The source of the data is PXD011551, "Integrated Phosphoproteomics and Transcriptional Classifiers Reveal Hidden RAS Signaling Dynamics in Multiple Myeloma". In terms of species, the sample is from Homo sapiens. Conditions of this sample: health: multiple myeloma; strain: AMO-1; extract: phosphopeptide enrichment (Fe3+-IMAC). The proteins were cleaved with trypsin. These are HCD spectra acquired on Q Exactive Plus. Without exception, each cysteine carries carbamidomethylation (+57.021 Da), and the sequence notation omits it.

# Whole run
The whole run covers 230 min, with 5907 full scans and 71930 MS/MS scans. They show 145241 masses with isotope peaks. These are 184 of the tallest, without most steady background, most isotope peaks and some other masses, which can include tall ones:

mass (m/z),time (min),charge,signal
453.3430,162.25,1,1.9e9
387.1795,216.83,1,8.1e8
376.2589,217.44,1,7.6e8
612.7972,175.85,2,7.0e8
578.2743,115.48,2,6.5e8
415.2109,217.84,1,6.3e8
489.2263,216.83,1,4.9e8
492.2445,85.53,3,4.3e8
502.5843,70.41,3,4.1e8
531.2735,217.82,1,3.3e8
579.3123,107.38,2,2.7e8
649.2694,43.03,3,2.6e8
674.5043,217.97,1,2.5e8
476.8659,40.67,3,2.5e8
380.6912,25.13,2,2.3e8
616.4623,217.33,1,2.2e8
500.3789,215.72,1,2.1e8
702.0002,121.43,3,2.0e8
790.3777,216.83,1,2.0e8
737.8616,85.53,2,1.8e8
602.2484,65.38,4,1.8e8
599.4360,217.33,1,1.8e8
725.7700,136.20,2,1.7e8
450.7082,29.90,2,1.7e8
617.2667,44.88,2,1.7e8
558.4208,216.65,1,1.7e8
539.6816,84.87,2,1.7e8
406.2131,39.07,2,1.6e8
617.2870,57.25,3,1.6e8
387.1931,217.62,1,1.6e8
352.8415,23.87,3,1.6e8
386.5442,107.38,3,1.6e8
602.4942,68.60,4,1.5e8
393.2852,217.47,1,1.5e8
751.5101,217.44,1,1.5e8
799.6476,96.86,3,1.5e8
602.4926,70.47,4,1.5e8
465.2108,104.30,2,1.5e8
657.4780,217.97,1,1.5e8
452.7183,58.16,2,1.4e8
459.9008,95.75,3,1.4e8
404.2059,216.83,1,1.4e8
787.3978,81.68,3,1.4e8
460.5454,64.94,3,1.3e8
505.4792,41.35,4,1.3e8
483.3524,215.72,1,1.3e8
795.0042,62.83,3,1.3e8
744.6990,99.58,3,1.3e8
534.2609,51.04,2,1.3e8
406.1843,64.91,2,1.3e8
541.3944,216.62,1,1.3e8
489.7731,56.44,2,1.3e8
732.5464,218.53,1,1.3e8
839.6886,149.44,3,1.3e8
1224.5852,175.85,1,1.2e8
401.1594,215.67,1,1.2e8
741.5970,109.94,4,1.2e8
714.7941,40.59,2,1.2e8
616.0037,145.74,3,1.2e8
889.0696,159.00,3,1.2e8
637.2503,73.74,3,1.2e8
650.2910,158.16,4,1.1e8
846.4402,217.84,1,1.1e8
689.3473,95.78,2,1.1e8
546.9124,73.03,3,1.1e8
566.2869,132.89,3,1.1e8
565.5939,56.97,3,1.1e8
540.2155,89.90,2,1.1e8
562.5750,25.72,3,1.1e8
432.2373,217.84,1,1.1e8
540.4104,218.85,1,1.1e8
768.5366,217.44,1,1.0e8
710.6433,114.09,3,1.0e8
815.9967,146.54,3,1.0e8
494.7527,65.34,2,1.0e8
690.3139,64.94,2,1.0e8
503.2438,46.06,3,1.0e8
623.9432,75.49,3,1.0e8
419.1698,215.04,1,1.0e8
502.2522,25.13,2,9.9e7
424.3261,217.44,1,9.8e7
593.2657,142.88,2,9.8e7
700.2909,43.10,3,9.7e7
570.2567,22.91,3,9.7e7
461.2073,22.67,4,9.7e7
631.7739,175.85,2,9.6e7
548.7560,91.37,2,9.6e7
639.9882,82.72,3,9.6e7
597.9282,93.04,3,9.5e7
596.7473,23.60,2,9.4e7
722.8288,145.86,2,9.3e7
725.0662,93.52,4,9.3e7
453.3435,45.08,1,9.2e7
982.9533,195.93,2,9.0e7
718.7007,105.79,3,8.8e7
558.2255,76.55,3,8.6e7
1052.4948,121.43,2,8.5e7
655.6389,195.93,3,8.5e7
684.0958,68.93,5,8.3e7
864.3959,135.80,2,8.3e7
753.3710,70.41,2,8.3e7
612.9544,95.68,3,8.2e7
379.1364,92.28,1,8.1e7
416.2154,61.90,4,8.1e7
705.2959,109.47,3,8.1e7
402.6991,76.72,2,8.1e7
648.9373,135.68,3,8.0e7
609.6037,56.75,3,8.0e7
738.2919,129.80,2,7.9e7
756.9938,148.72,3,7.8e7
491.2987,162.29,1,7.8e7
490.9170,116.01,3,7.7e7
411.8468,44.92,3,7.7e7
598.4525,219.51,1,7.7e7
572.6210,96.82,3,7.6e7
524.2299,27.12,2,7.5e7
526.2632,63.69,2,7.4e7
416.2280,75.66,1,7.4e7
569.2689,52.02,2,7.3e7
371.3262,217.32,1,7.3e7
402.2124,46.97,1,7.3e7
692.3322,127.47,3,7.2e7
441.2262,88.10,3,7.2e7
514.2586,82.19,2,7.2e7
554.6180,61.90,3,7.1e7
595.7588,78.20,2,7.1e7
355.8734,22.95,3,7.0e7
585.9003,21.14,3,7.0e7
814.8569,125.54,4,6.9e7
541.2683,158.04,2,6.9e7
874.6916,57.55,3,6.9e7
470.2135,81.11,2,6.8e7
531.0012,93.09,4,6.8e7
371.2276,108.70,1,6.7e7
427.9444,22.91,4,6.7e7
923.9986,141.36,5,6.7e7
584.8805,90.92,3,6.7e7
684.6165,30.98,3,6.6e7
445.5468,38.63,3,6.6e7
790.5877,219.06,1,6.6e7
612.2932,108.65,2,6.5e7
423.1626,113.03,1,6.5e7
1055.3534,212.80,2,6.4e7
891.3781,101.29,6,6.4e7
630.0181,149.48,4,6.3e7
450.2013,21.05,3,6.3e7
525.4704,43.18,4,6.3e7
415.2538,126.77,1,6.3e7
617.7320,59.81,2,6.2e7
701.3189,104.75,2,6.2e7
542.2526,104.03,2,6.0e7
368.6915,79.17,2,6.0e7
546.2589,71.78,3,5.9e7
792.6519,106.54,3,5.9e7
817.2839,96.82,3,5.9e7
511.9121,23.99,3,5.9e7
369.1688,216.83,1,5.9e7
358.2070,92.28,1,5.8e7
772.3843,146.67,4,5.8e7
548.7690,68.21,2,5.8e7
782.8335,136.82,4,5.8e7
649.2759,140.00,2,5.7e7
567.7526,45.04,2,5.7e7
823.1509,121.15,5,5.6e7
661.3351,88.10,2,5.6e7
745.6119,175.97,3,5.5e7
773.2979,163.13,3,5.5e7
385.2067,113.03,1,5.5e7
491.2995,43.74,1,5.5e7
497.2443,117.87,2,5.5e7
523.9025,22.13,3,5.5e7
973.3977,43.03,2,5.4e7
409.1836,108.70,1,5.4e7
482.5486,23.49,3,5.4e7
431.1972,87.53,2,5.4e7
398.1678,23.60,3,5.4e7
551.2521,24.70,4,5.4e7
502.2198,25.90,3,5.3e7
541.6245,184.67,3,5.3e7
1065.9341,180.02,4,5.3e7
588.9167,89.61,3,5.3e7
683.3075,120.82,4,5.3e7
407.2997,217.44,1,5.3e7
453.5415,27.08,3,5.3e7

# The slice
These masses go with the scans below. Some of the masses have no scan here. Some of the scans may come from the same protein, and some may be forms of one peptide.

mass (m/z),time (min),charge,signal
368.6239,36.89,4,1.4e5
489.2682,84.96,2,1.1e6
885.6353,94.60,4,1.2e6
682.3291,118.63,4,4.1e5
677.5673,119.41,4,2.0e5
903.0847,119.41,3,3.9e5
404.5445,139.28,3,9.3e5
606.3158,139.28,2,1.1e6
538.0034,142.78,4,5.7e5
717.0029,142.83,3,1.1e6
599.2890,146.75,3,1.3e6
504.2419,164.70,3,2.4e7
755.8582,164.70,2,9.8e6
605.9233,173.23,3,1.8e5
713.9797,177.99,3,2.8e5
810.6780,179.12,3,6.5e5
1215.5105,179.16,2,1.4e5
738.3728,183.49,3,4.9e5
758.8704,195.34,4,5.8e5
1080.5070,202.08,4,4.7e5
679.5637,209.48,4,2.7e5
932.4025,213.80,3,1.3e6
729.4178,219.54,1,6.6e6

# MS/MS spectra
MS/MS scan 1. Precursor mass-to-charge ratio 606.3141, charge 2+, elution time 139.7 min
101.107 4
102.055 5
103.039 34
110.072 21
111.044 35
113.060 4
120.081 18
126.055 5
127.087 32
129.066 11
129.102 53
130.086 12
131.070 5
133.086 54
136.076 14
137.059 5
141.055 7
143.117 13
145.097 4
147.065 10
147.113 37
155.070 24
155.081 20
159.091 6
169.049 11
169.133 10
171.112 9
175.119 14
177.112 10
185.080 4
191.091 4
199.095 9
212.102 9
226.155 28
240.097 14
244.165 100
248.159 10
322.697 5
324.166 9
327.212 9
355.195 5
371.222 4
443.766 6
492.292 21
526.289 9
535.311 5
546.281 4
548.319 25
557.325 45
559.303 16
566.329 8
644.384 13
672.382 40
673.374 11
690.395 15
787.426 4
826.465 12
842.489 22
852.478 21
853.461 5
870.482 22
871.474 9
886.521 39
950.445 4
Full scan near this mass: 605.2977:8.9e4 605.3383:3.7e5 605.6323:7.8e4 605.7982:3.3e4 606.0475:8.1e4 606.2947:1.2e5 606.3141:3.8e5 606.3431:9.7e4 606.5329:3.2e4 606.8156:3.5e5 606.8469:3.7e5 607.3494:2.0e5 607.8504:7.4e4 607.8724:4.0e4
Interpretation: GLRYSLPT(ph)PK [probable]
Explained peaks:
* 101.107 = K immonium
* 129.102 = y1-H2O
* 130.086 = y1-NH3
* 136.076 = Y immonium
* 143.117 = a2
* 147.113 = y1
* 171.112 = b2
* 226.155 = y2-H2O
* 244.165 = y2
* 327.212 = b3
* 557.325 = parent-H3PO4^2
* 559.303 = b5-H2O
* 672.382 = b6-H2O
* 673.374 = b6-NH3
* 690.395 = b6
* 787.426 = y7-H3PO4
* 870.482 = b8-H3PO4
* 950.445 = b8-H2O

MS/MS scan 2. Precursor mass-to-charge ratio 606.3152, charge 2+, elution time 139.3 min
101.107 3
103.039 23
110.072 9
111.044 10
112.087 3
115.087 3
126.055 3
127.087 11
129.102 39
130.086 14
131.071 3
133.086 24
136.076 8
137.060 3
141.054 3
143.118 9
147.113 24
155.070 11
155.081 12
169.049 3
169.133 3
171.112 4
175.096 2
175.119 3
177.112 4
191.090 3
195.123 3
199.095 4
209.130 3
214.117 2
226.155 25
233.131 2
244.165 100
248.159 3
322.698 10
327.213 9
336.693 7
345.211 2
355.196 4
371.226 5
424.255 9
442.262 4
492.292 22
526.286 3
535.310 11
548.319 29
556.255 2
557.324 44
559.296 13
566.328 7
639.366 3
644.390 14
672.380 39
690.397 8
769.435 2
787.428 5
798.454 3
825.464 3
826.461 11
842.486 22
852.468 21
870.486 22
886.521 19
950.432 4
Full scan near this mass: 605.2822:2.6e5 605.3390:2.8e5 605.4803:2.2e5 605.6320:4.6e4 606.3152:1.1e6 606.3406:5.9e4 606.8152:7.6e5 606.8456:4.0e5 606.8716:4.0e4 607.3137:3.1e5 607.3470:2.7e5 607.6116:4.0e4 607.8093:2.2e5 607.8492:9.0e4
The same precursor as scan 1 and at about the same time. A modification may sit on another residue here, which would move the fragments between the two sites. Shared peaks include that scan's b2, b3, y1 and y2.
Interpretation: GLRYS(ph)LPTPK [confident]
Explained peaks:
* 101.107 = K immonium
* 112.087 = R-NH3 immonium
* 129.102 = y1-H2O
* 130.086 = y1-NH3
* 136.076 = Y immonium
* 143.118 = a2
* 147.113 = y1
* 171.112 = b2
* 226.155 = y2-H2O
* 244.165 = y2
* 327.213 = b3
* 336.693 = b6-H3PO4^2
* 345.211 = y3
* 424.255 = y4-H2O
* 442.262 = y4
* 557.324 = parent-H3PO4^2
* 559.296 = b5-H3PO4
* 672.380 = b6-H3PO4
* 769.435 = b7-H3PO4
* 787.428 = y7-H3PO4
* 870.486 = b8-H3PO4

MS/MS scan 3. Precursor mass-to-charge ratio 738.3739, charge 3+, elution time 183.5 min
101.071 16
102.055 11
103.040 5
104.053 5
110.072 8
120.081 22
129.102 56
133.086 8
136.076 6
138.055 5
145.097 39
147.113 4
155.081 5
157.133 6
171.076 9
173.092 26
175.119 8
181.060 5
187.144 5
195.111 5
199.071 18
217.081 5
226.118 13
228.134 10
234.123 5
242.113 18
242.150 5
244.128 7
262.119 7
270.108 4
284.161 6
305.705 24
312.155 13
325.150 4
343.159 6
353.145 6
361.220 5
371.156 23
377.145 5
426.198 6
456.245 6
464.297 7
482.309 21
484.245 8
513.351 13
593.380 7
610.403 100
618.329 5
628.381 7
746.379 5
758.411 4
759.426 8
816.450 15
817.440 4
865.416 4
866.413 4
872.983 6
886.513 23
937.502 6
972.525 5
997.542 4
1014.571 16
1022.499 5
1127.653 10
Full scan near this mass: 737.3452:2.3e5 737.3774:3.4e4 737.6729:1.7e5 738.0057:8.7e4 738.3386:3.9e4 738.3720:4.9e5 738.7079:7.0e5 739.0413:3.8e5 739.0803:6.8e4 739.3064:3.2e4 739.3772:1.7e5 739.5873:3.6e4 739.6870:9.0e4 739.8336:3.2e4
Interpretation: TAS(ph)EINFDKLQFEPPLRK [probable]
Explained peaks:
* 101.071 = Q immonium
* 102.055 = E immonium
* 120.081 = F immonium
* 129.102 = y1-H2O
* 145.097 = a2
* 147.113 = y1
* 155.081 = b2-H2O
* 173.092 = b2
* 195.111 = internal PP
* 228.134 = internal IN
* 234.123 = internal NF-CO
* 242.113 = b3-H3PO4
* 242.150 = internal LQ
* 244.128 = internal DK
* 262.119 = internal NF
* 305.705 = y5^2
* 361.220 = y6-H2O^2
* 371.156 = b4-H3PO4
* 377.145 = internal NFD
* 464.297 = internal PPLR
* 513.351 = y4
* 593.380 = y5-NH3
* 610.403 = y5
* 628.381 = y10^2
* 759.426 = y12^2
* 816.450 = y13^2
* 872.983 = y14^2
* 886.513 = y7
* 937.502 = y15^2
* 997.542 = y8-NH3
* 1014.571 = y8
* 1127.653 = y9

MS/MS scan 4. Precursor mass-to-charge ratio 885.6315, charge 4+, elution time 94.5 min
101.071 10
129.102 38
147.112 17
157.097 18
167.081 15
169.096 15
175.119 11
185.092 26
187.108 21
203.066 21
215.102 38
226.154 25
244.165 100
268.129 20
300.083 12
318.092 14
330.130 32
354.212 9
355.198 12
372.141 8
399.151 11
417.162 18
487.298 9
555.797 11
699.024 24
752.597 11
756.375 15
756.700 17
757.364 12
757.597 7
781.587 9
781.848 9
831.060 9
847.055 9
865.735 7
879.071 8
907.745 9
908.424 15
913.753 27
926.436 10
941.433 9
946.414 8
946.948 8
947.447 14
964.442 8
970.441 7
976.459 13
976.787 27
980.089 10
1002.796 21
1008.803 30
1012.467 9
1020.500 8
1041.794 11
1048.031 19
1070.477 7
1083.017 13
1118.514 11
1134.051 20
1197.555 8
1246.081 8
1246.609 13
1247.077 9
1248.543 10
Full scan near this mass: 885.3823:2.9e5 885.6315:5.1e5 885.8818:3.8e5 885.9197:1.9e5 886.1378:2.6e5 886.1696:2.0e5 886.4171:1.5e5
Interpretation: VDDSPSTS(ph)GGSSDGDQRESVQQEPEREQVQPK with an M+1 precursor [unlikely]; alternatively VDDSPSTSGGS(ph)SDGDQRESVQQEPEREQVQPK with an M+1 precursor [unlikely]; alternatively VDDSPS(ph)TSGGSSDGDQRESVQQEPEREQVQPK with an M+1 precursor [unlikely]; alternatively VDDSPSTSGGSS(ph)DGDQRESVQQEPEREQVQPK with an M+1 precursor [unlikely]
Too few site-determining ions to place the modification firmly.
Explained peaks (top candidate):
* 101.071 = Q immonium
* 129.102 = y1-H2O
* 147.112 = y1
* 187.108 = a2
* 215.102 = b2
* 226.154 = y2-H2O
* 244.165 = y2
* 300.083 = internal DDS-H2O
* 318.092 = internal DDS
* 330.130 = b3
* 354.212 = y3-H2O
* 355.198 = y3-NH3
* 399.151 = b4-H2O
* 417.162 = b4
* 555.797 = y9^2
* 699.024 = y17^3
* 756.375 = y19^3
* 946.414 = y25^3
* 980.089 = y26^3
* 1048.031 = y17^2
* 1070.477 = y29^3
* 1134.051 = y19^2

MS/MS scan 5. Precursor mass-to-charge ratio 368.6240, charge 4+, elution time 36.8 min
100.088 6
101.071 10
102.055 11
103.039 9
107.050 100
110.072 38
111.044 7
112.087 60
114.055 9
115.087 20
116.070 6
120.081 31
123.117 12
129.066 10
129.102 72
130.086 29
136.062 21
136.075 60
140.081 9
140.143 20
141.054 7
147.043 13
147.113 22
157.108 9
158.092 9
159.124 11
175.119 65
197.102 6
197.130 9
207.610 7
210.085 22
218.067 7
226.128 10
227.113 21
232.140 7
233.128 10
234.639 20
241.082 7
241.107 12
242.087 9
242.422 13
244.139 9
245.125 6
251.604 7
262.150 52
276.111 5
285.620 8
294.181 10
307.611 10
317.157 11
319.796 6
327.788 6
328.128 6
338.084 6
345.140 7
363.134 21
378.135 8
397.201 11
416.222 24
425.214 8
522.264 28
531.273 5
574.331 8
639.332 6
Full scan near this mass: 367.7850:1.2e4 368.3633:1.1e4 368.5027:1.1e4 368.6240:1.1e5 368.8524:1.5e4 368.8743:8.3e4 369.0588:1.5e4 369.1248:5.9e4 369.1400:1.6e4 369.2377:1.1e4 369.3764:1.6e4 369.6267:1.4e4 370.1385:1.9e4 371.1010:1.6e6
Interpretation: no confident match

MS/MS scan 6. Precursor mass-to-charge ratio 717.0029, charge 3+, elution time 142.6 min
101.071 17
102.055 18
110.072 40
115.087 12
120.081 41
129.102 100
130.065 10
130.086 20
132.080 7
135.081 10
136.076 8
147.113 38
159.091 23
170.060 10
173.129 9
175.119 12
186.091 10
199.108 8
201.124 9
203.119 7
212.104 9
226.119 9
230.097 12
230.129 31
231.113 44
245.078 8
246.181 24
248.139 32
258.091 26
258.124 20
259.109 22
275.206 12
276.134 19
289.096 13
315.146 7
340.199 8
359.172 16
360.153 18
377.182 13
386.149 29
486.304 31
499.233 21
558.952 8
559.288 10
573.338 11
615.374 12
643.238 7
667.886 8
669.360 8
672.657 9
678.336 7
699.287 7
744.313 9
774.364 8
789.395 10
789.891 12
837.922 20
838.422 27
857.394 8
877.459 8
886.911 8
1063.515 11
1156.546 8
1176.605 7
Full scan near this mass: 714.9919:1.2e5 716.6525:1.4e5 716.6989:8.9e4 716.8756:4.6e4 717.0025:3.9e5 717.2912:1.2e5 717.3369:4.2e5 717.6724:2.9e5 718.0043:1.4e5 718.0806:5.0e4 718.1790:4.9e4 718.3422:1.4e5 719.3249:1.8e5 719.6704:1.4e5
Interpretation: QFTPCQLLADHANS(ph)PNKK [confident]
Explained peaks:
* 101.071 = a1
* 110.072 = H immonium
* 120.081 = F immonium
* 129.102 = y1-H2O
* 130.086 = y1-NH3
* 147.113 = y1
* 199.108 = internal TP
* 212.104 = internal PN
* 230.097 = internal PC-CO
* 248.139 = a2
* 258.091 = internal PC
* 258.124 = b2-H2O
* 259.109 = b2-NH3
* 275.206 = y2
* 276.134 = b2
* 289.096 = internal CQ
* 340.199 = internal PNK
* 359.172 = b3-H2O
* 360.153 = b3-NH3
* 377.182 = b3
* 386.149 = internal PCQ
* 486.304 = y4
* 499.233 = internal PCQL
* 744.313 = b6-H2O
* 789.395 = y14-H3PO4^2
* 789.891 = y14-H3PO4^2 13C
* 837.922 = y15-H3PO4^2
* 838.422 = y15-H3PO4^2 13C
* 857.394 = b7-H2O
* 877.459 = y8-H3PO4
* 886.911 = y15^2
* 1156.546 = b10-H2O
* 1176.605 = y11-H3PO4

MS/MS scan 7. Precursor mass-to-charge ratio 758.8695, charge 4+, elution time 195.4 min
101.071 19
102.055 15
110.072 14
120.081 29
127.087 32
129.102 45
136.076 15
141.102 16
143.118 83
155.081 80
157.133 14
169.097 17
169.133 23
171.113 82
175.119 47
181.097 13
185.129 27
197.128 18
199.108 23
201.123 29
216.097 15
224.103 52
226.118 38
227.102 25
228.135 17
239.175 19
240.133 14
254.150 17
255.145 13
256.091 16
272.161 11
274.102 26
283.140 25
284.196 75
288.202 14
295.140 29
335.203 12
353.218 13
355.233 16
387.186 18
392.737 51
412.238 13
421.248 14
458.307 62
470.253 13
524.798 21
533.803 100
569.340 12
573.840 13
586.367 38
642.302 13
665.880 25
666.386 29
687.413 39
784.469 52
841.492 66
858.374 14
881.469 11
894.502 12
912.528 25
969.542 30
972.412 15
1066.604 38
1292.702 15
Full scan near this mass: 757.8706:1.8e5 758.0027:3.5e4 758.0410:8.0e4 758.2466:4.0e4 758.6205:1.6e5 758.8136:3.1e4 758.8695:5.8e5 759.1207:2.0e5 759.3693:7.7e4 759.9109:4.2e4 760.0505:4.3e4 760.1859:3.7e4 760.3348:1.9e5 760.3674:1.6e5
Interpretation: GLLASDLNTDGDMRVT(ph)PEPGAGPTQGLLR with an M+1 precursor [likely]; alternatively GLLASDLNT(ph)DGDMRVTPEPGAGPTQGLLR with an M+1 precursor [unlikely]; alternatively GLLASDLN(deam)TDGDMRVT(ph)PEPGAGPTQGLLR [unlikely]; alternatively GLLAS(ph)DLNTDGDMRVTPEPGAGPTQGLLR with an M+1 precursor [unlikely]
Explained peaks (top candidate):
* 101.071 = Q immonium
* 102.055 = E immonium
* 127.087 = internal PG-CO
* 143.118 = a2
* 155.081 = internal PG
* 157.133 = internal LA-CO
* 171.113 = b2
* 175.119 = y1
* 181.097 = internal PT-H2O
* 185.129 = internal LA
* 199.108 = internal PT
* 216.097 = internal NT
* 226.118 = internal PGA
* 227.102 = internal PE
* 228.135 = internal LN
* 254.150 = internal LAS-H2O
* 256.091 = internal ASD-H2O
* 272.161 = internal LAS
* 274.102 = internal ASD
* 283.140 = internal PGAG
* 284.196 = b3
* 288.202 = y2
* 335.203 = y6-H2O^2
* 355.233 = b4
* 387.186 = internal LASD
* 392.737 = y7^2
* 412.238 = y8-H2O^2
* 421.248 = y8^2
* 458.307 = y4
* 524.798 = y11-H2O^2
* 533.803 = y11^2
* 569.340 = y5-NH3
* 586.367 = y5
* 687.413 = y6
* 784.469 = y7
* 841.492 = y8
* 881.469 = y17-H3PO4^2
* 912.528 = y9
* 969.542 = y10
* 1066.604 = y11
* 1292.702 = y13

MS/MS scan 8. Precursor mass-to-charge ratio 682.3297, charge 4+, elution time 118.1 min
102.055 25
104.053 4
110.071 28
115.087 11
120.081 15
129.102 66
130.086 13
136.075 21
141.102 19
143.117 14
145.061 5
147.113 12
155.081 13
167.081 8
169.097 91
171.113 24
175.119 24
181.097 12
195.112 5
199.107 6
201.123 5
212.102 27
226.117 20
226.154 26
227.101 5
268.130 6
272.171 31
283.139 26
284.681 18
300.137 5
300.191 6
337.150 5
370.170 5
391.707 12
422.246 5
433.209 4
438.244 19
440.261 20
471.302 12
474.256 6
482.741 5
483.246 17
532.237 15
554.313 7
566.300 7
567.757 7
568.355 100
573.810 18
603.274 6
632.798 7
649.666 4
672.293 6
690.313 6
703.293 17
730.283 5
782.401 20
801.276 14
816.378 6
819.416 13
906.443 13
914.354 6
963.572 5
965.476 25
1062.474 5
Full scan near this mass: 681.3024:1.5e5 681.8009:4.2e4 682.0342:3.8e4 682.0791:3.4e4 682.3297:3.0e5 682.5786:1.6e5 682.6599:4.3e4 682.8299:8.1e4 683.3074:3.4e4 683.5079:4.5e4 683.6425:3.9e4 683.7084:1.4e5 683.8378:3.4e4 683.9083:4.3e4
Interpretation: AS(ph)PGHSPHYFAASSPTSPNALPPARK with an M+1 precursor [possible]; alternatively ASPGHS(ph)PHYFAASSPTSPNALPPARK with an M+1 precursor [unlikely]
Too few site-determining ions to place the modification firmly.
Explained peaks (top candidate):
* 110.071 = H immonium
* 120.081 = F immonium
* 129.102 = y1-H2O
* 130.086 = y1-NH3
* 136.075 = Y immonium
* 147.113 = y1
* 283.139 = internal PNA
* 284.681 = y5^2
* 370.170 = internal SPNA
* 471.302 = y4
* 532.237 = b10-H3PO4^2
* 567.757 = b11-H3PO4^2
* 568.355 = y5
* 603.274 = b12-H3PO4^2
* 690.313 = b14-H3PO4^2
* 963.572 = y9

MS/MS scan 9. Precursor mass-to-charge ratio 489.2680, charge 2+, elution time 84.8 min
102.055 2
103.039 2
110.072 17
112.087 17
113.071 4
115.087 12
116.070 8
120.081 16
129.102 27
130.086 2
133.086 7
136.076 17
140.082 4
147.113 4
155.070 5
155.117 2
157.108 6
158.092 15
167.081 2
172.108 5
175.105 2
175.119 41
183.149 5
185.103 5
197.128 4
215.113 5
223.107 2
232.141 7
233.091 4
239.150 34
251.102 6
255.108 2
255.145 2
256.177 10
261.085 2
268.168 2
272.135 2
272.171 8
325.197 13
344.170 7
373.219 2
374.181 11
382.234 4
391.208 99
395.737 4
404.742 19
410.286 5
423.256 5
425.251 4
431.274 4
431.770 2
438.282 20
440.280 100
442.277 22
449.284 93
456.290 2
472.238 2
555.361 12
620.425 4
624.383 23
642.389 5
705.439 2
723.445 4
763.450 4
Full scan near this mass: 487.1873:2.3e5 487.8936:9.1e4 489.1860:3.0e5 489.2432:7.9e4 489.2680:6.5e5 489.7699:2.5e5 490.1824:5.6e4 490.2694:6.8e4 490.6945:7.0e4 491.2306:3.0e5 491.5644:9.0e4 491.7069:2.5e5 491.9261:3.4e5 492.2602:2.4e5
Interpretation: VRS(ph)LPLGR [confident]
Explained peaks:
* 112.087 = R-NH3 immonium
* 157.108 = y1-H2O
* 158.092 = y1-NH3
* 175.119 = y1
* 215.113 = y2-NH3
* 232.141 = y2
* 239.150 = b2-NH3
* 256.177 = b2
* 268.168 = b5-H3PO4^2
* 325.197 = b3-H3PO4
* 425.251 = y4-NH3
* 438.282 = b4-H3PO4
* 440.280 = parent-H3PO4^2
* 442.277 = y4
* 555.361 = y5
* 624.383 = y6-H3PO4
* 705.439 = b7-H3PO4

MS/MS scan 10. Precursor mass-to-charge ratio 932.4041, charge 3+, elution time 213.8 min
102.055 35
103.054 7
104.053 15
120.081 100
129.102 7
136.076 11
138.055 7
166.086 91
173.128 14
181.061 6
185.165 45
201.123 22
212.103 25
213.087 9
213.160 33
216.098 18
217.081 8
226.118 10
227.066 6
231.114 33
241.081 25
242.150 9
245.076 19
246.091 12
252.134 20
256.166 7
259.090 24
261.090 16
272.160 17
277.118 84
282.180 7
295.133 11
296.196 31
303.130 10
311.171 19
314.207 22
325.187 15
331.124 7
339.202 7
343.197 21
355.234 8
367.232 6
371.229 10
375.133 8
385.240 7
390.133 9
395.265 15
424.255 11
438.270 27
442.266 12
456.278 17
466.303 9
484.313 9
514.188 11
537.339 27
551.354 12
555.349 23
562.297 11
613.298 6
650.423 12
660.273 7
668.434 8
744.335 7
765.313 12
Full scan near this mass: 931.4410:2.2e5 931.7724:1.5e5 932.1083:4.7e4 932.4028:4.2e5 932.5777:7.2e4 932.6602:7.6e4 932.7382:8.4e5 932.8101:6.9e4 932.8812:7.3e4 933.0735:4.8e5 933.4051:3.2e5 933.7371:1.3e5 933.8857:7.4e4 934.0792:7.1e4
Interpretation: IVTVAAISQDSNPAT(ph)PNVS(ph)TNMEEF [unlikely]; alternatively IVTVAAISQDS(ph)NPAT(ph)PNVSTNMEEF [unlikely]; alternatively IVTVAAISQDSNPAT(ph)PNVST(ph)NMEEF [unlikely]; alternatively IVTVAAISQDS(ph)NPATPNVS(ph)TNMEEF [unlikely]
Too few site-determining ions to place the modification firmly.
Explained peaks (top candidate):
* 102.055 = E immonium
* 104.053 = M immonium
* 120.081 = F immonium
* 166.086 = y1
* 173.128 = internal VT-CO
* 185.165 = a2
* 201.123 = internal VT
* 212.103 = internal NP
* 213.160 = b2
* 216.098 = internal SQ
* 241.081 = internal EE-H2O
* 242.150 = internal VAA
* 246.091 = internal NM
* 256.166 = internal AAI
* 259.090 = internal EE
* 261.090 = internal ME
* 272.160 = internal TVA
* 277.118 = y2-H2O
* 296.196 = b3-H2O
* 311.171 = internal PNV
* 314.207 = b3
* 331.124 = internal SQD
* 343.197 = internal TVAA
* 355.234 = internal VAAI
* 371.229 = internal VTVA
* 375.133 = internal NME
* 390.133 = internal MEE
* 395.265 = b4-H2O
* 466.303 = b5-H2O
* 484.313 = b5
* 537.339 = b6-H2O
* 555.349 = b6
* 650.423 = b7-H2O
* 660.273 = internal PAT(ph)PNV
* 668.434 = b7

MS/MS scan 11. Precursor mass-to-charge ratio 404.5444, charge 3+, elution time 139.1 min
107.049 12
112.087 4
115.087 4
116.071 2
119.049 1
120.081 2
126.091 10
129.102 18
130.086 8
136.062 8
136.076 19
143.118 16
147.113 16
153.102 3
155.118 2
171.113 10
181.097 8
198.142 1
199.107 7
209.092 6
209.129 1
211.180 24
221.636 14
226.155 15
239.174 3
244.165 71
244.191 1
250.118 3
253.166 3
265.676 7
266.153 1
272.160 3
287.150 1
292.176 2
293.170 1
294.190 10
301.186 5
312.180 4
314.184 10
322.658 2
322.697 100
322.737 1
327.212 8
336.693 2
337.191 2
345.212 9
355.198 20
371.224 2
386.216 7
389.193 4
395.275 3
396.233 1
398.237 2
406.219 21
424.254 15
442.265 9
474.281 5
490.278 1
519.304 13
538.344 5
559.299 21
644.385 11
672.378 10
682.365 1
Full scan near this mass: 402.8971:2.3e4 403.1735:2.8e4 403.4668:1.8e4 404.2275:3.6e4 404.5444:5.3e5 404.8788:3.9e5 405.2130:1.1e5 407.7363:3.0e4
The same neutral mass as scan 1, in a different charge state. A modification may sit on another residue here, which would move the fragments between the two sites. Recurring here: scan 1's b2, b3, y1 and y2.
Interpretation: GLRYS(ph)LPTPK [confident]
Explained peaks:
* 112.087 = R-NH3 immonium
* 129.102 = y1-H2O
* 130.086 = y1-NH3
* 136.076 = Y immonium
* 143.118 = a2
* 147.113 = y1
* 153.102 = b2-H2O
* 171.113 = b2
* 221.636 = y4^2
* 226.155 = y2-H2O
* 244.165 = y2
* 327.212 = b3
* 336.693 = b6-H3PO4^2
* 345.212 = y3
* 424.254 = y4-H2O
* 442.265 = y4
* 490.278 = b4
* 559.299 = b5-H3PO4
* 672.378 = b6-H3PO4

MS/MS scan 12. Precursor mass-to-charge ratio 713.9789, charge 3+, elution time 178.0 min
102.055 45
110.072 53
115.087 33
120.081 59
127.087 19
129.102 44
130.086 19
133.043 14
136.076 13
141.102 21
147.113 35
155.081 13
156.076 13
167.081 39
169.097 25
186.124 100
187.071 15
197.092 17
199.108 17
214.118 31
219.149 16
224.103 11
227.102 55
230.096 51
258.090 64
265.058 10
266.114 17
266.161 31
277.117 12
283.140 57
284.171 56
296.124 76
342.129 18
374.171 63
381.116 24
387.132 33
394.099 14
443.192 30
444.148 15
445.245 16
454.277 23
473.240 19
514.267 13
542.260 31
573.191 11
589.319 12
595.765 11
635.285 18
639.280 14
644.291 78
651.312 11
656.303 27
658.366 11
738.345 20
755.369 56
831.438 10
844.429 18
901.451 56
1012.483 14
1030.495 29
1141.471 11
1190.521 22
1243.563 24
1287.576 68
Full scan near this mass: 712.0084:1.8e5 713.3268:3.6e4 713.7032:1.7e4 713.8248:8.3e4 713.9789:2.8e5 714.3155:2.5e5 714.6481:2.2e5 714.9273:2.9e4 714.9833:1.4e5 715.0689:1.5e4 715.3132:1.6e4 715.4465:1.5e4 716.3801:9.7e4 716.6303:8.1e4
Interpretation: NVS(ph)PEFVPCEGEGGFGLHK [confident]
Explained peaks:
* 102.055 = E immonium
* 110.072 = H immonium
* 120.081 = F immonium
* 129.102 = y1-H2O
* 130.086 = y1-NH3
* 133.043 = C(cam) immonium
* 147.113 = y1
* 186.124 = a2
* 187.071 = internal EG
* 197.092 = b2-NH3
* 199.108 = internal PE-CO
* 214.118 = b2
* 227.102 = internal PE
* 230.096 = internal PC-CO
* 258.090 = internal PC
* 265.058 = internal S(ph)P
* 266.161 = y2-H2O
* 277.117 = internal EF
* 283.140 = b3-H3PO4
* 284.171 = y2
* 374.171 = internal PEF
* 381.116 = b3
* 387.132 = internal PCE
* 394.099 = internal S(ph)PE
* 454.277 = y4
* 473.240 = internal PEFV
* 595.765 = y11^2
* 635.285 = y12-H2O^2
* 644.291 = y12^2
* 656.303 = b6-H3PO4
* 658.366 = y6
* 755.369 = b7-H3PO4
* 844.429 = y8
* 901.451 = y9
* 1012.483 = y10-H2O
* 1030.495 = y10
* 1190.521 = y11
* 1287.576 = y12

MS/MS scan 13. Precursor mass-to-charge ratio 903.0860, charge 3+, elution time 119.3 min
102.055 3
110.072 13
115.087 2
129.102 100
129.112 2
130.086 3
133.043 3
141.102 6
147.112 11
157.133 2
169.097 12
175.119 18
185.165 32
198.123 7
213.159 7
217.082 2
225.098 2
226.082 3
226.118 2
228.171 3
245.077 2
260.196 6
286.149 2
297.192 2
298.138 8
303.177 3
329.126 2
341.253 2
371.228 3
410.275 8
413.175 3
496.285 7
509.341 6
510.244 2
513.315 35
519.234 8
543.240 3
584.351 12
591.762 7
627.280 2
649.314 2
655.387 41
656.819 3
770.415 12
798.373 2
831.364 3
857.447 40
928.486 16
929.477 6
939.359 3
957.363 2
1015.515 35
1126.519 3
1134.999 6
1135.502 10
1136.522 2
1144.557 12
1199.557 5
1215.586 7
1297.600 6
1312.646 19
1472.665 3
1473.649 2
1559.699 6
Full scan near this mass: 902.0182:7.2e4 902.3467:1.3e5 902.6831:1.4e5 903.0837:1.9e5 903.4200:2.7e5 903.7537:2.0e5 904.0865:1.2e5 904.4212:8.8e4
Interpretation: LVKS(ph)VSESHTSCPAESASDAAPLQR [possible]; alternatively LVKSVSES(ph)HTSCPAESASDAAPLQR [unlikely]; alternatively LVKSVS(ph)ESHTSCPAESASDAAPLQR [unlikely]; alternatively LVKSVSESHT(ph)SCPAESASDAAPLQR [unlikely]
Too few site-determining ions to place the modification firmly.
Explained peaks (top candidate):
* 102.055 = E immonium
* 110.072 = H immonium
* 129.112 = R immonium
* 133.043 = C(cam) immonium
* 141.102 = internal PA-CO
* 169.097 = internal PA
* 175.119 = y1
* 185.165 = a2
* 213.159 = b2
* 217.082 = internal SE
* 225.098 = internal SH
* 228.171 = internal VK
* 286.149 = y2-NH3
* 298.138 = internal PAE
* 303.177 = y2
* 329.126 = internal CPA
* 341.253 = b3
* 410.275 = b4-H3PO4
* 413.175 = internal SHTS
* 496.285 = y4-NH3
* 509.341 = b5-H3PO4
* 513.315 = y4
* 543.240 = internal PAESAS
* 584.351 = y5
* 649.314 = b12-H3PO4^2
* 655.387 = y6
* 770.415 = y7
* 857.447 = y8
* 928.486 = y9
* 1015.515 = y10
* 1134.999 = y22-H3PO4^2
* 1135.502 = y22-H3PO4^2 13C
* 1144.557 = y11
* 1215.586 = y12
* 1312.646 = y13
* 1472.665 = y14
* 1559.699 = y15

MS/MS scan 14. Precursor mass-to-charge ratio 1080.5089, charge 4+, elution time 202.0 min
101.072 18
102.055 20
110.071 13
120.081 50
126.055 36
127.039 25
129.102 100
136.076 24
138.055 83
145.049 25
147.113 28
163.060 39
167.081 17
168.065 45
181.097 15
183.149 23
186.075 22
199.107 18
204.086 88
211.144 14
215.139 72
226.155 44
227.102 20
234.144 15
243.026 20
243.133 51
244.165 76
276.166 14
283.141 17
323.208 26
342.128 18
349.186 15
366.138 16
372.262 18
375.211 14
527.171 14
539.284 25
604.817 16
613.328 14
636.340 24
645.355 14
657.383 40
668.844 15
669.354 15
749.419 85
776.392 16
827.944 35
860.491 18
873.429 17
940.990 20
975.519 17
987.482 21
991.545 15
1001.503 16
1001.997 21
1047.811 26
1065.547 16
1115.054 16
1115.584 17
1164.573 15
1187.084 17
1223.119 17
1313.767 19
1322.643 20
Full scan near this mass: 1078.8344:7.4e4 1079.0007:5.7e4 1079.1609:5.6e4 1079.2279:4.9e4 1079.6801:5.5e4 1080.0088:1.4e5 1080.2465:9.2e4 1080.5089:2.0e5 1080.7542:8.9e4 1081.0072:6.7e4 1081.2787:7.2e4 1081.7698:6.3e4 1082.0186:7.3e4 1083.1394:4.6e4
Interpretation: not identified

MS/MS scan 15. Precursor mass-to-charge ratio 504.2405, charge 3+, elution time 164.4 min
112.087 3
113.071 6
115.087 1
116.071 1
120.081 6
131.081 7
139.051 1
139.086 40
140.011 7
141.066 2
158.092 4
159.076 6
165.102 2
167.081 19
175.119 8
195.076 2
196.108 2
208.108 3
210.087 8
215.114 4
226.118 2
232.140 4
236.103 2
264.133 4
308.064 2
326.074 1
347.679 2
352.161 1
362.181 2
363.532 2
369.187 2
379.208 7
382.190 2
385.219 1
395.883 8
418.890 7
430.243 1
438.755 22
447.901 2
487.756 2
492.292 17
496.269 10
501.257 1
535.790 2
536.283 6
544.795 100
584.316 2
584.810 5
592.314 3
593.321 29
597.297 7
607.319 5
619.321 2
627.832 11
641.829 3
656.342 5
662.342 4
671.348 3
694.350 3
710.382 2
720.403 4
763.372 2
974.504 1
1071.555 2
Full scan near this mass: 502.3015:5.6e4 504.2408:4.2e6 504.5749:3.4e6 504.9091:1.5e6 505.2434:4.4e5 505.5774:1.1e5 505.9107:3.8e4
Interpretation: ASS(ph)PPDRIDIFGR [confident]
Explained peaks:
* 112.087 = R-NH3 immonium
* 120.081 = F immonium
* 131.081 = a2
* 141.066 = b2-H2O
* 158.092 = y1-NH3
* 159.076 = b2
* 175.119 = y1
* 215.114 = y2-NH3
* 232.140 = y2
* 308.064 = b3-H2O
* 326.074 = b3
* 362.181 = y3-NH3
* 369.187 = internal PDR
* 379.208 = y3
* 385.219 = internal DRI
* 395.883 = y10^3
* 430.243 = y7-NH3^2
* 438.755 = y7^2
* 487.756 = y8-NH3^2
* 492.292 = y4
* 496.269 = y8^2
* 535.790 = y9-H2O^2
* 536.283 = y9-NH3^2
* 544.795 = y9^2
* 584.316 = y10-H2O^2
* 584.810 = y10-NH3^2
* 593.321 = y10^2
* 597.297 = internal PDRID
* 607.319 = y5
* 627.832 = y11-H3PO4^2
* 671.348 = y12-H3PO4^2
* 694.350 = internal PPDRID
* 710.382 = internal PDRIDI
* 720.403 = y6
* 974.504 = y8-NH3
* 1071.555 = y9-NH3

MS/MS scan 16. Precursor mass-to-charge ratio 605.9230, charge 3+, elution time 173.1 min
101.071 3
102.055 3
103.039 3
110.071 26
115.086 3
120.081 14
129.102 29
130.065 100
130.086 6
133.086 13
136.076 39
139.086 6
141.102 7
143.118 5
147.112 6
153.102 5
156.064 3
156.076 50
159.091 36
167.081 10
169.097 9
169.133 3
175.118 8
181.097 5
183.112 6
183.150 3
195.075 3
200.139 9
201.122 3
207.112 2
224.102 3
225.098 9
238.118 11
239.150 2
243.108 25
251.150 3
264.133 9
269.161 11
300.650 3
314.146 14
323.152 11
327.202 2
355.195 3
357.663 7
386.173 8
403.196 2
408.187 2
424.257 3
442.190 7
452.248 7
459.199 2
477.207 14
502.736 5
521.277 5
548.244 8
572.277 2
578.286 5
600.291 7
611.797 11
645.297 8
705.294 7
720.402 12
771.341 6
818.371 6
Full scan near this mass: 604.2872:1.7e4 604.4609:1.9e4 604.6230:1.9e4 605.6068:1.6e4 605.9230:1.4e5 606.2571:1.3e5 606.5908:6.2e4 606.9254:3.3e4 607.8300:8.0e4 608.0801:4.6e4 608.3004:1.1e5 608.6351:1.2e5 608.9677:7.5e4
Interpretation: KAS(ph)PPSGLWS(ph)PAYASH [probable]; alternatively KASPPS(ph)GLWS(ph)PAYASH [unlikely]
Too few site-determining ions to place the modification firmly.
Explained peaks (top candidate):
* 110.071 = H immonium
* 136.076 = Y immonium
* 141.102 = internal PA-CO
* 156.076 = y1
* 159.091 = W immonium
* 169.097 = internal PA
* 183.112 = b2-NH3
* 200.139 = b2
* 225.098 = y2-H2O
* 243.108 = y2
* 269.161 = b3-H3PO4
* 314.146 = y3
* 323.152 = y6^2
* 355.195 = internal PSGL
* 357.663 = y7-H3PO4^2
* 403.196 = internal PAYA
* 452.248 = internal PPSGL
* 459.199 = y4-H2O
* 477.207 = y4
* 502.736 = b9^2
* 548.244 = y5
* 645.297 = y6
* 705.294 = b7
* 720.402 = b8-H3PO4
* 818.371 = b8

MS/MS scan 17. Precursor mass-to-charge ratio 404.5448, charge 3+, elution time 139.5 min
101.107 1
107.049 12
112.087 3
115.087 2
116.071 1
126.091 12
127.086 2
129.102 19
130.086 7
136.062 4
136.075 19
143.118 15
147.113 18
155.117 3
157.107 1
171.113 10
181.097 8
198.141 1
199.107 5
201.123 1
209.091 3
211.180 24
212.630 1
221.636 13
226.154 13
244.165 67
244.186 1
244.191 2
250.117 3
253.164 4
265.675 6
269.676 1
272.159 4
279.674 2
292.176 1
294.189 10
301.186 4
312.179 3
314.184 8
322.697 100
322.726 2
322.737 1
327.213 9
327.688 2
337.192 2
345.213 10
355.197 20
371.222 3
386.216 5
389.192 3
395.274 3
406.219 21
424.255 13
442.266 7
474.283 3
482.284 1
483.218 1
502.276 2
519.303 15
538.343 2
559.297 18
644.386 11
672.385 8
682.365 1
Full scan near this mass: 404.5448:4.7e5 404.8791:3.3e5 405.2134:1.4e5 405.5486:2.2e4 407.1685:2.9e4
Same neutral mass as scan 1, in a different charge state and at about the same time. A modification may sit on another residue here, which would move the fragments between the two sites. Shared peaks include that scan's b2, b3, y1 and y2.
Interpretation: GLRYS(ph)LPTPK [confident]
Explained peaks:
* 101.107 = K immonium
* 112.087 = R-NH3 immonium
* 129.102 = y1-H2O
* 130.086 = y1-NH3
* 136.075 = Y immonium
* 143.118 = a2
* 147.113 = y1
* 171.113 = b2
* 212.630 = y4-H2O^2
* 221.636 = y4^2
* 226.154 = y2-H2O
* 244.165 = y2
* 327.213 = b3
* 345.213 = y3
* 424.255 = y4-H2O
* 442.266 = y4
* 559.297 = b5-H3PO4
* 672.385 = b6-H3PO4

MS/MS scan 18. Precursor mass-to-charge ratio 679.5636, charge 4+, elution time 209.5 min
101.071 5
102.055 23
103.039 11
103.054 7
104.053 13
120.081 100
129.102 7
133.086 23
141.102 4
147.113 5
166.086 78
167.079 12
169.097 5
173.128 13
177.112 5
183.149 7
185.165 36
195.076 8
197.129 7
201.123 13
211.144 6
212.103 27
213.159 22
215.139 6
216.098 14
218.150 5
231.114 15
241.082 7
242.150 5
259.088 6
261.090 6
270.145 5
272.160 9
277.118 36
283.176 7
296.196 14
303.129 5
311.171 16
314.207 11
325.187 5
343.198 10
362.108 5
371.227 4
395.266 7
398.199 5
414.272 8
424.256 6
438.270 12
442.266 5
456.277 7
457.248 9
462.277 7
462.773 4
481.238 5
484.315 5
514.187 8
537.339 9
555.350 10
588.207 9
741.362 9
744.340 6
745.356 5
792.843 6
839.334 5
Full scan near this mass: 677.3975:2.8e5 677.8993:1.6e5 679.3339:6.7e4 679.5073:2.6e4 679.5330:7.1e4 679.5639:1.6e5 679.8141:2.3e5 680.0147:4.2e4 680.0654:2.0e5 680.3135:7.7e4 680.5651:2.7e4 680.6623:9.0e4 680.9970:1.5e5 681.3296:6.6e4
Interpretation: IVTVAAISQDSNPAT(ph)PNVSTNMEEF [unlikely]; alternatively IVTVAAISQDSNPATPNVS(ph)TNMEEF [unlikely]; alternatively IVTVAAISQDS(ph)NPATPNVSTNMEEF [unlikely]; alternatively IVTVAAISQDSNPATPNVST(ph)NMEEF [unlikely]
Too few site-determining ions to place the modification firmly.
Explained peaks (top candidate):
* 101.071 = Q immonium
* 102.055 = E immonium
* 104.053 = M immonium
* 120.081 = F immonium
* 141.102 = internal PA-CO
* 166.086 = y1
* 169.097 = internal PA
* 173.128 = internal VT-CO
* 185.165 = a2
* 201.123 = internal VT
* 212.103 = internal NP
* 213.159 = b2
* 216.098 = internal SQ
* 242.150 = internal VAA
* 261.090 = internal ME
* 272.160 = internal TVA
* 277.118 = y2-H2O
* 296.196 = b3-H2O
* 303.129 = internal STN
* 311.171 = internal PNV
* 314.207 = b3
* 343.198 = internal TVAA
* 371.227 = internal VTVA
* 395.266 = b4-H2O
* 484.315 = b5
* 537.339 = b6-H2O
* 555.350 = b6

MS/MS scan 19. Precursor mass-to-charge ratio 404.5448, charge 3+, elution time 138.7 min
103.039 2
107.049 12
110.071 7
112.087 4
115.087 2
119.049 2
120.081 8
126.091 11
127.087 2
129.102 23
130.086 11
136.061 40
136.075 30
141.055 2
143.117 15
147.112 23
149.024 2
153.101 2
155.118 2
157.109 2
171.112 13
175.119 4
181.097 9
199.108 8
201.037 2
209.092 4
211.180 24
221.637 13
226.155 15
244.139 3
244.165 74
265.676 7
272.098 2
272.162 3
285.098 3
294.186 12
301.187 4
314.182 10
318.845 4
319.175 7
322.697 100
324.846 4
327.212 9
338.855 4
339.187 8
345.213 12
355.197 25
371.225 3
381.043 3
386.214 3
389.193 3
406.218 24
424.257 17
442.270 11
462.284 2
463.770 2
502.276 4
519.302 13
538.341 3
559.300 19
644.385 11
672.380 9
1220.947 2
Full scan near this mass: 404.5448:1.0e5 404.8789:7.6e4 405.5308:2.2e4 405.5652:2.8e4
The same precursor as scan 17. The peaks in common include that scan's b2, b3, y1, y2, y3, y4 and y4^2.
Interpretation: GLRYS(ph)LPTPK [confident]
Explained peaks:
* 112.087 = R-NH3 immonium
* 129.102 = y1-H2O
* 130.086 = y1-NH3
* 136.075 = Y immonium
* 143.117 = a2
* 147.112 = y1
* 153.101 = b2-H2O
* 171.112 = b2
* 221.637 = y4^2
* 226.155 = y2-H2O
* 244.165 = y2
* 327.212 = b3
* 345.213 = y3
* 424.257 = y4-H2O
* 442.270 = y4
* 559.300 = b5-H3PO4
* 672.380 = b6-H3PO4

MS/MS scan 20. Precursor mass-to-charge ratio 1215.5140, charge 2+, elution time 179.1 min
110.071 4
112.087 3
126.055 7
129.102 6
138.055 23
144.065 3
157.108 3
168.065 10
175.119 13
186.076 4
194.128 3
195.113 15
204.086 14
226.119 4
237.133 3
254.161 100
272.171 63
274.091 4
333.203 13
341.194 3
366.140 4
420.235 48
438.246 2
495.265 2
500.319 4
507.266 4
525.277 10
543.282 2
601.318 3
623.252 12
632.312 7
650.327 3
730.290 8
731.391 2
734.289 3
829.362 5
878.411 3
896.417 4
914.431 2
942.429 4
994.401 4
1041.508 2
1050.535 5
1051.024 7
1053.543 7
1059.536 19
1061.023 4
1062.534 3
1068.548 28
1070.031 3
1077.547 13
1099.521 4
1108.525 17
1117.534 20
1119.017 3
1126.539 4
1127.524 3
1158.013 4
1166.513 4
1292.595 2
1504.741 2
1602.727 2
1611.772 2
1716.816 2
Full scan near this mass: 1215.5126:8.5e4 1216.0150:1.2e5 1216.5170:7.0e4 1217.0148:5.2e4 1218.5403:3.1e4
Interpretation: RPPS(ph)PDVIVLS(ph)DNEQPSS(ph)PR [probable]
Explained peaks:
* 112.087 = R-NH3 immonium
* 157.108 = y1-H2O
* 175.119 = y1
* 195.113 = internal PP
* 226.119 = internal QP
* 237.133 = b2-NH3
* 254.161 = b2
* 272.171 = y2
* 333.203 = b3-H2O
* 341.194 = y3-H3PO4
* 420.235 = b4-H3PO4
* 525.277 = y5-H3PO4
* 623.252 = y5
* 632.312 = b6-H3PO4
* 730.290 = b6
* 731.391 = b7-H3PO4
* 734.289 = y6-NH3
* 829.362 = b7
* 896.417 = y8-H3PO4
* 942.429 = b8
* 994.401 = y8
* 1041.508 = b9
* 1166.513 = parent-H3PO4^2
* 1602.727 = y14-H3PO4

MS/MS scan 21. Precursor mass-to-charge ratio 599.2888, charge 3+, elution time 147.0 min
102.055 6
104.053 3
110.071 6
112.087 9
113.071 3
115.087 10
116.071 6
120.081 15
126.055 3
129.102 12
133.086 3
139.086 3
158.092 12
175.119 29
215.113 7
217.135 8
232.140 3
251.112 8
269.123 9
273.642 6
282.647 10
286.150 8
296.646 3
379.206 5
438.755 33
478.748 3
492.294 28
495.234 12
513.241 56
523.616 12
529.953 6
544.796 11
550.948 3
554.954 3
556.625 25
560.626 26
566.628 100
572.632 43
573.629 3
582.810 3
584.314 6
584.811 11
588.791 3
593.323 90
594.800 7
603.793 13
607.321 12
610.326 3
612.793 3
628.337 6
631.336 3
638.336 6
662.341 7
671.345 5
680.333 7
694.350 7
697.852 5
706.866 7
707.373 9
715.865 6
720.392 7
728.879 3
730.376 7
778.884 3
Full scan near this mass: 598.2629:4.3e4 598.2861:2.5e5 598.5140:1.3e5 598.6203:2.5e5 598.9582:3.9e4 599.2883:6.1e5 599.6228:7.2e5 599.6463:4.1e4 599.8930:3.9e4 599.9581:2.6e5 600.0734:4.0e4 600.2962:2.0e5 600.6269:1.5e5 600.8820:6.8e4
Relative to scan 15, this peptide measures about 285.14 Da heavier. Shared peaks include scan 15's y2, y3, y4, y5, y6, y7^2, y9^2 and y10^2.
Interpretation: ERASS(ph)PPDRIDIFGR [probable]; alternatively ERAS(ph)SPPDRIDIFGR [unlikely]
Too few site-determining ions to place the modification firmly.
Explained peaks (top candidate):
* 102.055 = a1
* 112.087 = R-NH3 immonium
* 120.081 = F immonium
* 158.092 = y1-NH3
* 175.119 = y1
* 215.113 = y2-NH3
* 232.140 = y2
* 269.123 = b2-NH3
* 286.150 = b2
* 379.206 = y3
* 438.755 = y7^2
* 492.294 = y4
* 513.241 = b5-H3PO4
* 544.796 = y9^2
* 566.628 = parent-H3PO4^3
* 584.314 = y10-H2O^2
* 584.811 = y10-NH3^2
* 593.323 = y10^2
* 603.793 = b11-H3PO4^2
* 607.321 = y5
* 671.345 = y12-H3PO4^2
* 694.350 = internal PPDRID
* 706.866 = y13-H3PO4^2
* 707.373 = y13-H3PO4^2 13C
* 720.392 = y6

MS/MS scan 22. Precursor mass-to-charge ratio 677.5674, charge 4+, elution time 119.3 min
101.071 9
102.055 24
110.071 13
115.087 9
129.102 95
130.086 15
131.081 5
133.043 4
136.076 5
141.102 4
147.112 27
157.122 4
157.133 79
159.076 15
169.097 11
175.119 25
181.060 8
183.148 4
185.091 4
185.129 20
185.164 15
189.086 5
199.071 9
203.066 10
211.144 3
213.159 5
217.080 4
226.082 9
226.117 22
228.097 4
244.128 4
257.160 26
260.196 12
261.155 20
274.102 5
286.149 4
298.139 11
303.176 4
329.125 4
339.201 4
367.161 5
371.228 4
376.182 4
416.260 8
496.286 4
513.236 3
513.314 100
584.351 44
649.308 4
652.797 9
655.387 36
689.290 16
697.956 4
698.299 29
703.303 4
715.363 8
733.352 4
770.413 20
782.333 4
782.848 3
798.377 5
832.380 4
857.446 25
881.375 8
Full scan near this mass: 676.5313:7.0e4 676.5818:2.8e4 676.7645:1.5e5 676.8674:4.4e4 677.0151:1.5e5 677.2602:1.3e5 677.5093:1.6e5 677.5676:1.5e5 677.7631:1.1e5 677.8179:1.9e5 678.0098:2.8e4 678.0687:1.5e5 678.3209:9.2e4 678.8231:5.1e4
Interpretation: LVKS(ph)VSESHTSCPAESASDAAPLQR [unlikely]; alternatively LVKSVS(ph)ESHTSCPAESASDAAPLQR [unlikely]; alternatively LVKSVSESHTS(ph)CPAESASDAAPLQR [unlikely]; alternatively LVKSVSES(ph)HTSCPAESASDAAPLQR [unlikely]
Too few site-determining ions to place the modification firmly.
Explained peaks (top candidate):
* 101.071 = Q immonium
* 102.055 = E immonium
* 110.071 = H immonium
* 131.081 = internal SA-CO
* 133.043 = C(cam) immonium
* 141.102 = internal PA-CO
* 159.076 = internal SA
* 169.097 = internal PA
* 175.119 = y1
* 183.148 = internal PL-CO
* 185.164 = a2
* 189.086 = internal TS
* 199.071 = internal SE-H2O
* 203.066 = internal SD
* 211.144 = internal PL
* 213.159 = b2
* 217.080 = internal SE
* 257.160 = y4^2
* 274.102 = internal ASD
* 286.149 = y2-NH3
* 298.139 = internal PAE
* 303.176 = y2
* 329.125 = internal CPA
* 339.201 = internal PLQ
* 416.260 = y3
* 496.286 = y4-NH3
* 513.314 = y4
* 584.351 = y5
* 649.308 = b12-H3PO4^2
* 655.387 = y6
* 689.290 = b12-H2O^2
* 698.299 = b12^2
* 733.352 = b14-H3PO4^2
* 770.413 = y7
* 857.446 = y8
* 881.375 = b16-H2O^2

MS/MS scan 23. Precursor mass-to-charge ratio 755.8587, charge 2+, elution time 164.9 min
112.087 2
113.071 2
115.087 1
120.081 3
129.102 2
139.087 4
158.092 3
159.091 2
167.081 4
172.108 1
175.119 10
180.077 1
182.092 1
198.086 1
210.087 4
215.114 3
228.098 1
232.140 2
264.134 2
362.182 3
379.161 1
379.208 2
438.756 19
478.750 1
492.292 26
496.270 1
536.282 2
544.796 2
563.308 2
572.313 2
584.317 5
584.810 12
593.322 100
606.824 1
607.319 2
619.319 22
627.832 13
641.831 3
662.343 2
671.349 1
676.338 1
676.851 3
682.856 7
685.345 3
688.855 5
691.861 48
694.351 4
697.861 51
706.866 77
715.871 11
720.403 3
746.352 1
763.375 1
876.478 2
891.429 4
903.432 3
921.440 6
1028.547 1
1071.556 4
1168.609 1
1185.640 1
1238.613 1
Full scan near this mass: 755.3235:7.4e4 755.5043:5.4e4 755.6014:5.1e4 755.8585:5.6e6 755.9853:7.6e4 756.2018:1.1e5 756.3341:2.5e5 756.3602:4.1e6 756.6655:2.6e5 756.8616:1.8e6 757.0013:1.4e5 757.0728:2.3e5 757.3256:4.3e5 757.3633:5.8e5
Same neutral mass as scan 15, in a different charge state. Shared peaks include scan 15's y3, y4, y5, y6, y7^2, y8^2, y9^2 and y10^2.
Interpretation: ASS(ph)PPDRIDIFGR [confident]
Explained peaks:
* 112.087 = R-NH3 immonium
* 120.081 = F immonium
* 158.092 = y1-NH3
* 175.119 = y1
* 215.114 = y2-NH3
* 228.098 = b3-H3PO4
* 232.140 = y2
* 362.182 = y3-NH3
* 379.208 = y3
* 438.756 = y7^2
* 492.292 = y4
* 496.270 = y8^2
* 536.282 = y9-NH3^2
* 544.796 = y9^2
* 584.317 = y10-H2O^2
* 584.810 = y10-NH3^2
* 593.322 = y10^2
* 607.319 = y5
* 627.832 = y11-H3PO4^2
* 671.349 = y12-H3PO4^2
* 694.351 = internal PPDRID
* 706.866 = parent-H3PO4^2
* 720.403 = y6
* 921.440 = b9-H3PO4
* 1071.556 = y9-NH3
* 1168.609 = y10-NH3
* 1185.640 = y10
* 1238.613 = b12-H3PO4

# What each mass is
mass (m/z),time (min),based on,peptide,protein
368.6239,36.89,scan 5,unassigned,-
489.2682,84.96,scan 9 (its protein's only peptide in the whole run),VRS(ph)LPLGR,INAVA (rests on one peptide)
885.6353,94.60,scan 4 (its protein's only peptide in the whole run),VDDSPSTS(ph)GGSSDGDQRESVQQEPEREQVQPK with an M+1 precursor (only a guess),"UBE2E2, if the peptide is right (rests on one peptide)"
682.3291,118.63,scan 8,AS(ph)PGHSPHYFAASSPTSPNALPPARK with an M+1 precursor (site uncertain),NUP210
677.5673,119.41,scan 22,LVKS(ph)VSESHTSCPAESASDAAPLQR (only a guess),"TBC1D22A, if the peptide is right"
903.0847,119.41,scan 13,LVKS(ph)VSESHTSCPAESASDAAPLQR (site uncertain),TBC1D22A
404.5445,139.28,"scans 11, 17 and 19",GLRYS(ph)LPTPK,NOB1
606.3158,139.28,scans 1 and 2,GLRYS(ph)LPTPK,NOB1
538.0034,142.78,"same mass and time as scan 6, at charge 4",QFTPCQLLADHANS(ph)PNKK,HADHA
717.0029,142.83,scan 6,QFTPCQLLADHANS(ph)PNKK,HADHA
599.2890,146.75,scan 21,ERASS(ph)PPDRIDIFGR (site uncertain),ARGLU1
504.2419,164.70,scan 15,ASS(ph)PPDRIDIFGR,ARGLU1
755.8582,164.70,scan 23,ASS(ph)PPDRIDIFGR,ARGLU1
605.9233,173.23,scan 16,KAS(ph)PPSGLWS(ph)PAYASH (site uncertain),NUP210
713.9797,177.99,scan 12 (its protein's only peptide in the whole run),NVS(ph)PEFVPCEGEGGFGLHK,CEP152 (rests on one peptide)
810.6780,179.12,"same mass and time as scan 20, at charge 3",RPPS(ph)PDVIVLS(ph)DNEQPSS(ph)PR,GATAD2A
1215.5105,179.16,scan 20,RPPS(ph)PDVIVLS(ph)DNEQPSS(ph)PR,GATAD2A
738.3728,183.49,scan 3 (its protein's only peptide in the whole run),TAS(ph)EINFDKLQFEPPLRK,MAP4K5 (rests on one peptide)
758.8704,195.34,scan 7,GLLASDLNTDGDMRVT(ph)PEPGAGPTQGLLR with an M+1 precursor (modification uncertain),GATAD2A
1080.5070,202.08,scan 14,unassigned,-
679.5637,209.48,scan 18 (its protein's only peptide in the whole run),IVTVAAISQDSNPAT(ph)PNVSTNMEEF (only a guess),"SP4, if the peptide is right (rests on one peptide)"
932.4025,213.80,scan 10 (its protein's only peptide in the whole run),IVTVAAISQDSNPAT(ph)PNVS(ph)TNMEEF (only a guess),"SP4, if the peptide is right (rests on one peptide)"
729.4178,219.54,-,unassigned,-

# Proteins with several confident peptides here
- Scans 7 and 20: 2 peptides of Transcriptional repressor p66-alpha (GATAD2A, Q86YP4). These scans cover residues 34-62 and 97-116 of its 633 residues.
- Scans 8 and 16: 2 peptides of Nuclear pore membrane glycoprotein 210 (NUP210, Q8TEM1). These scans cover residues 1847-1887 of its 1887 residues.
- Scans 15, 21 and 23: 2 peptides of Arginine and glutamate-rich protein 1 (ARGLU1, Q9NWB6). These scans cover residues 73-87 of its 273 residues.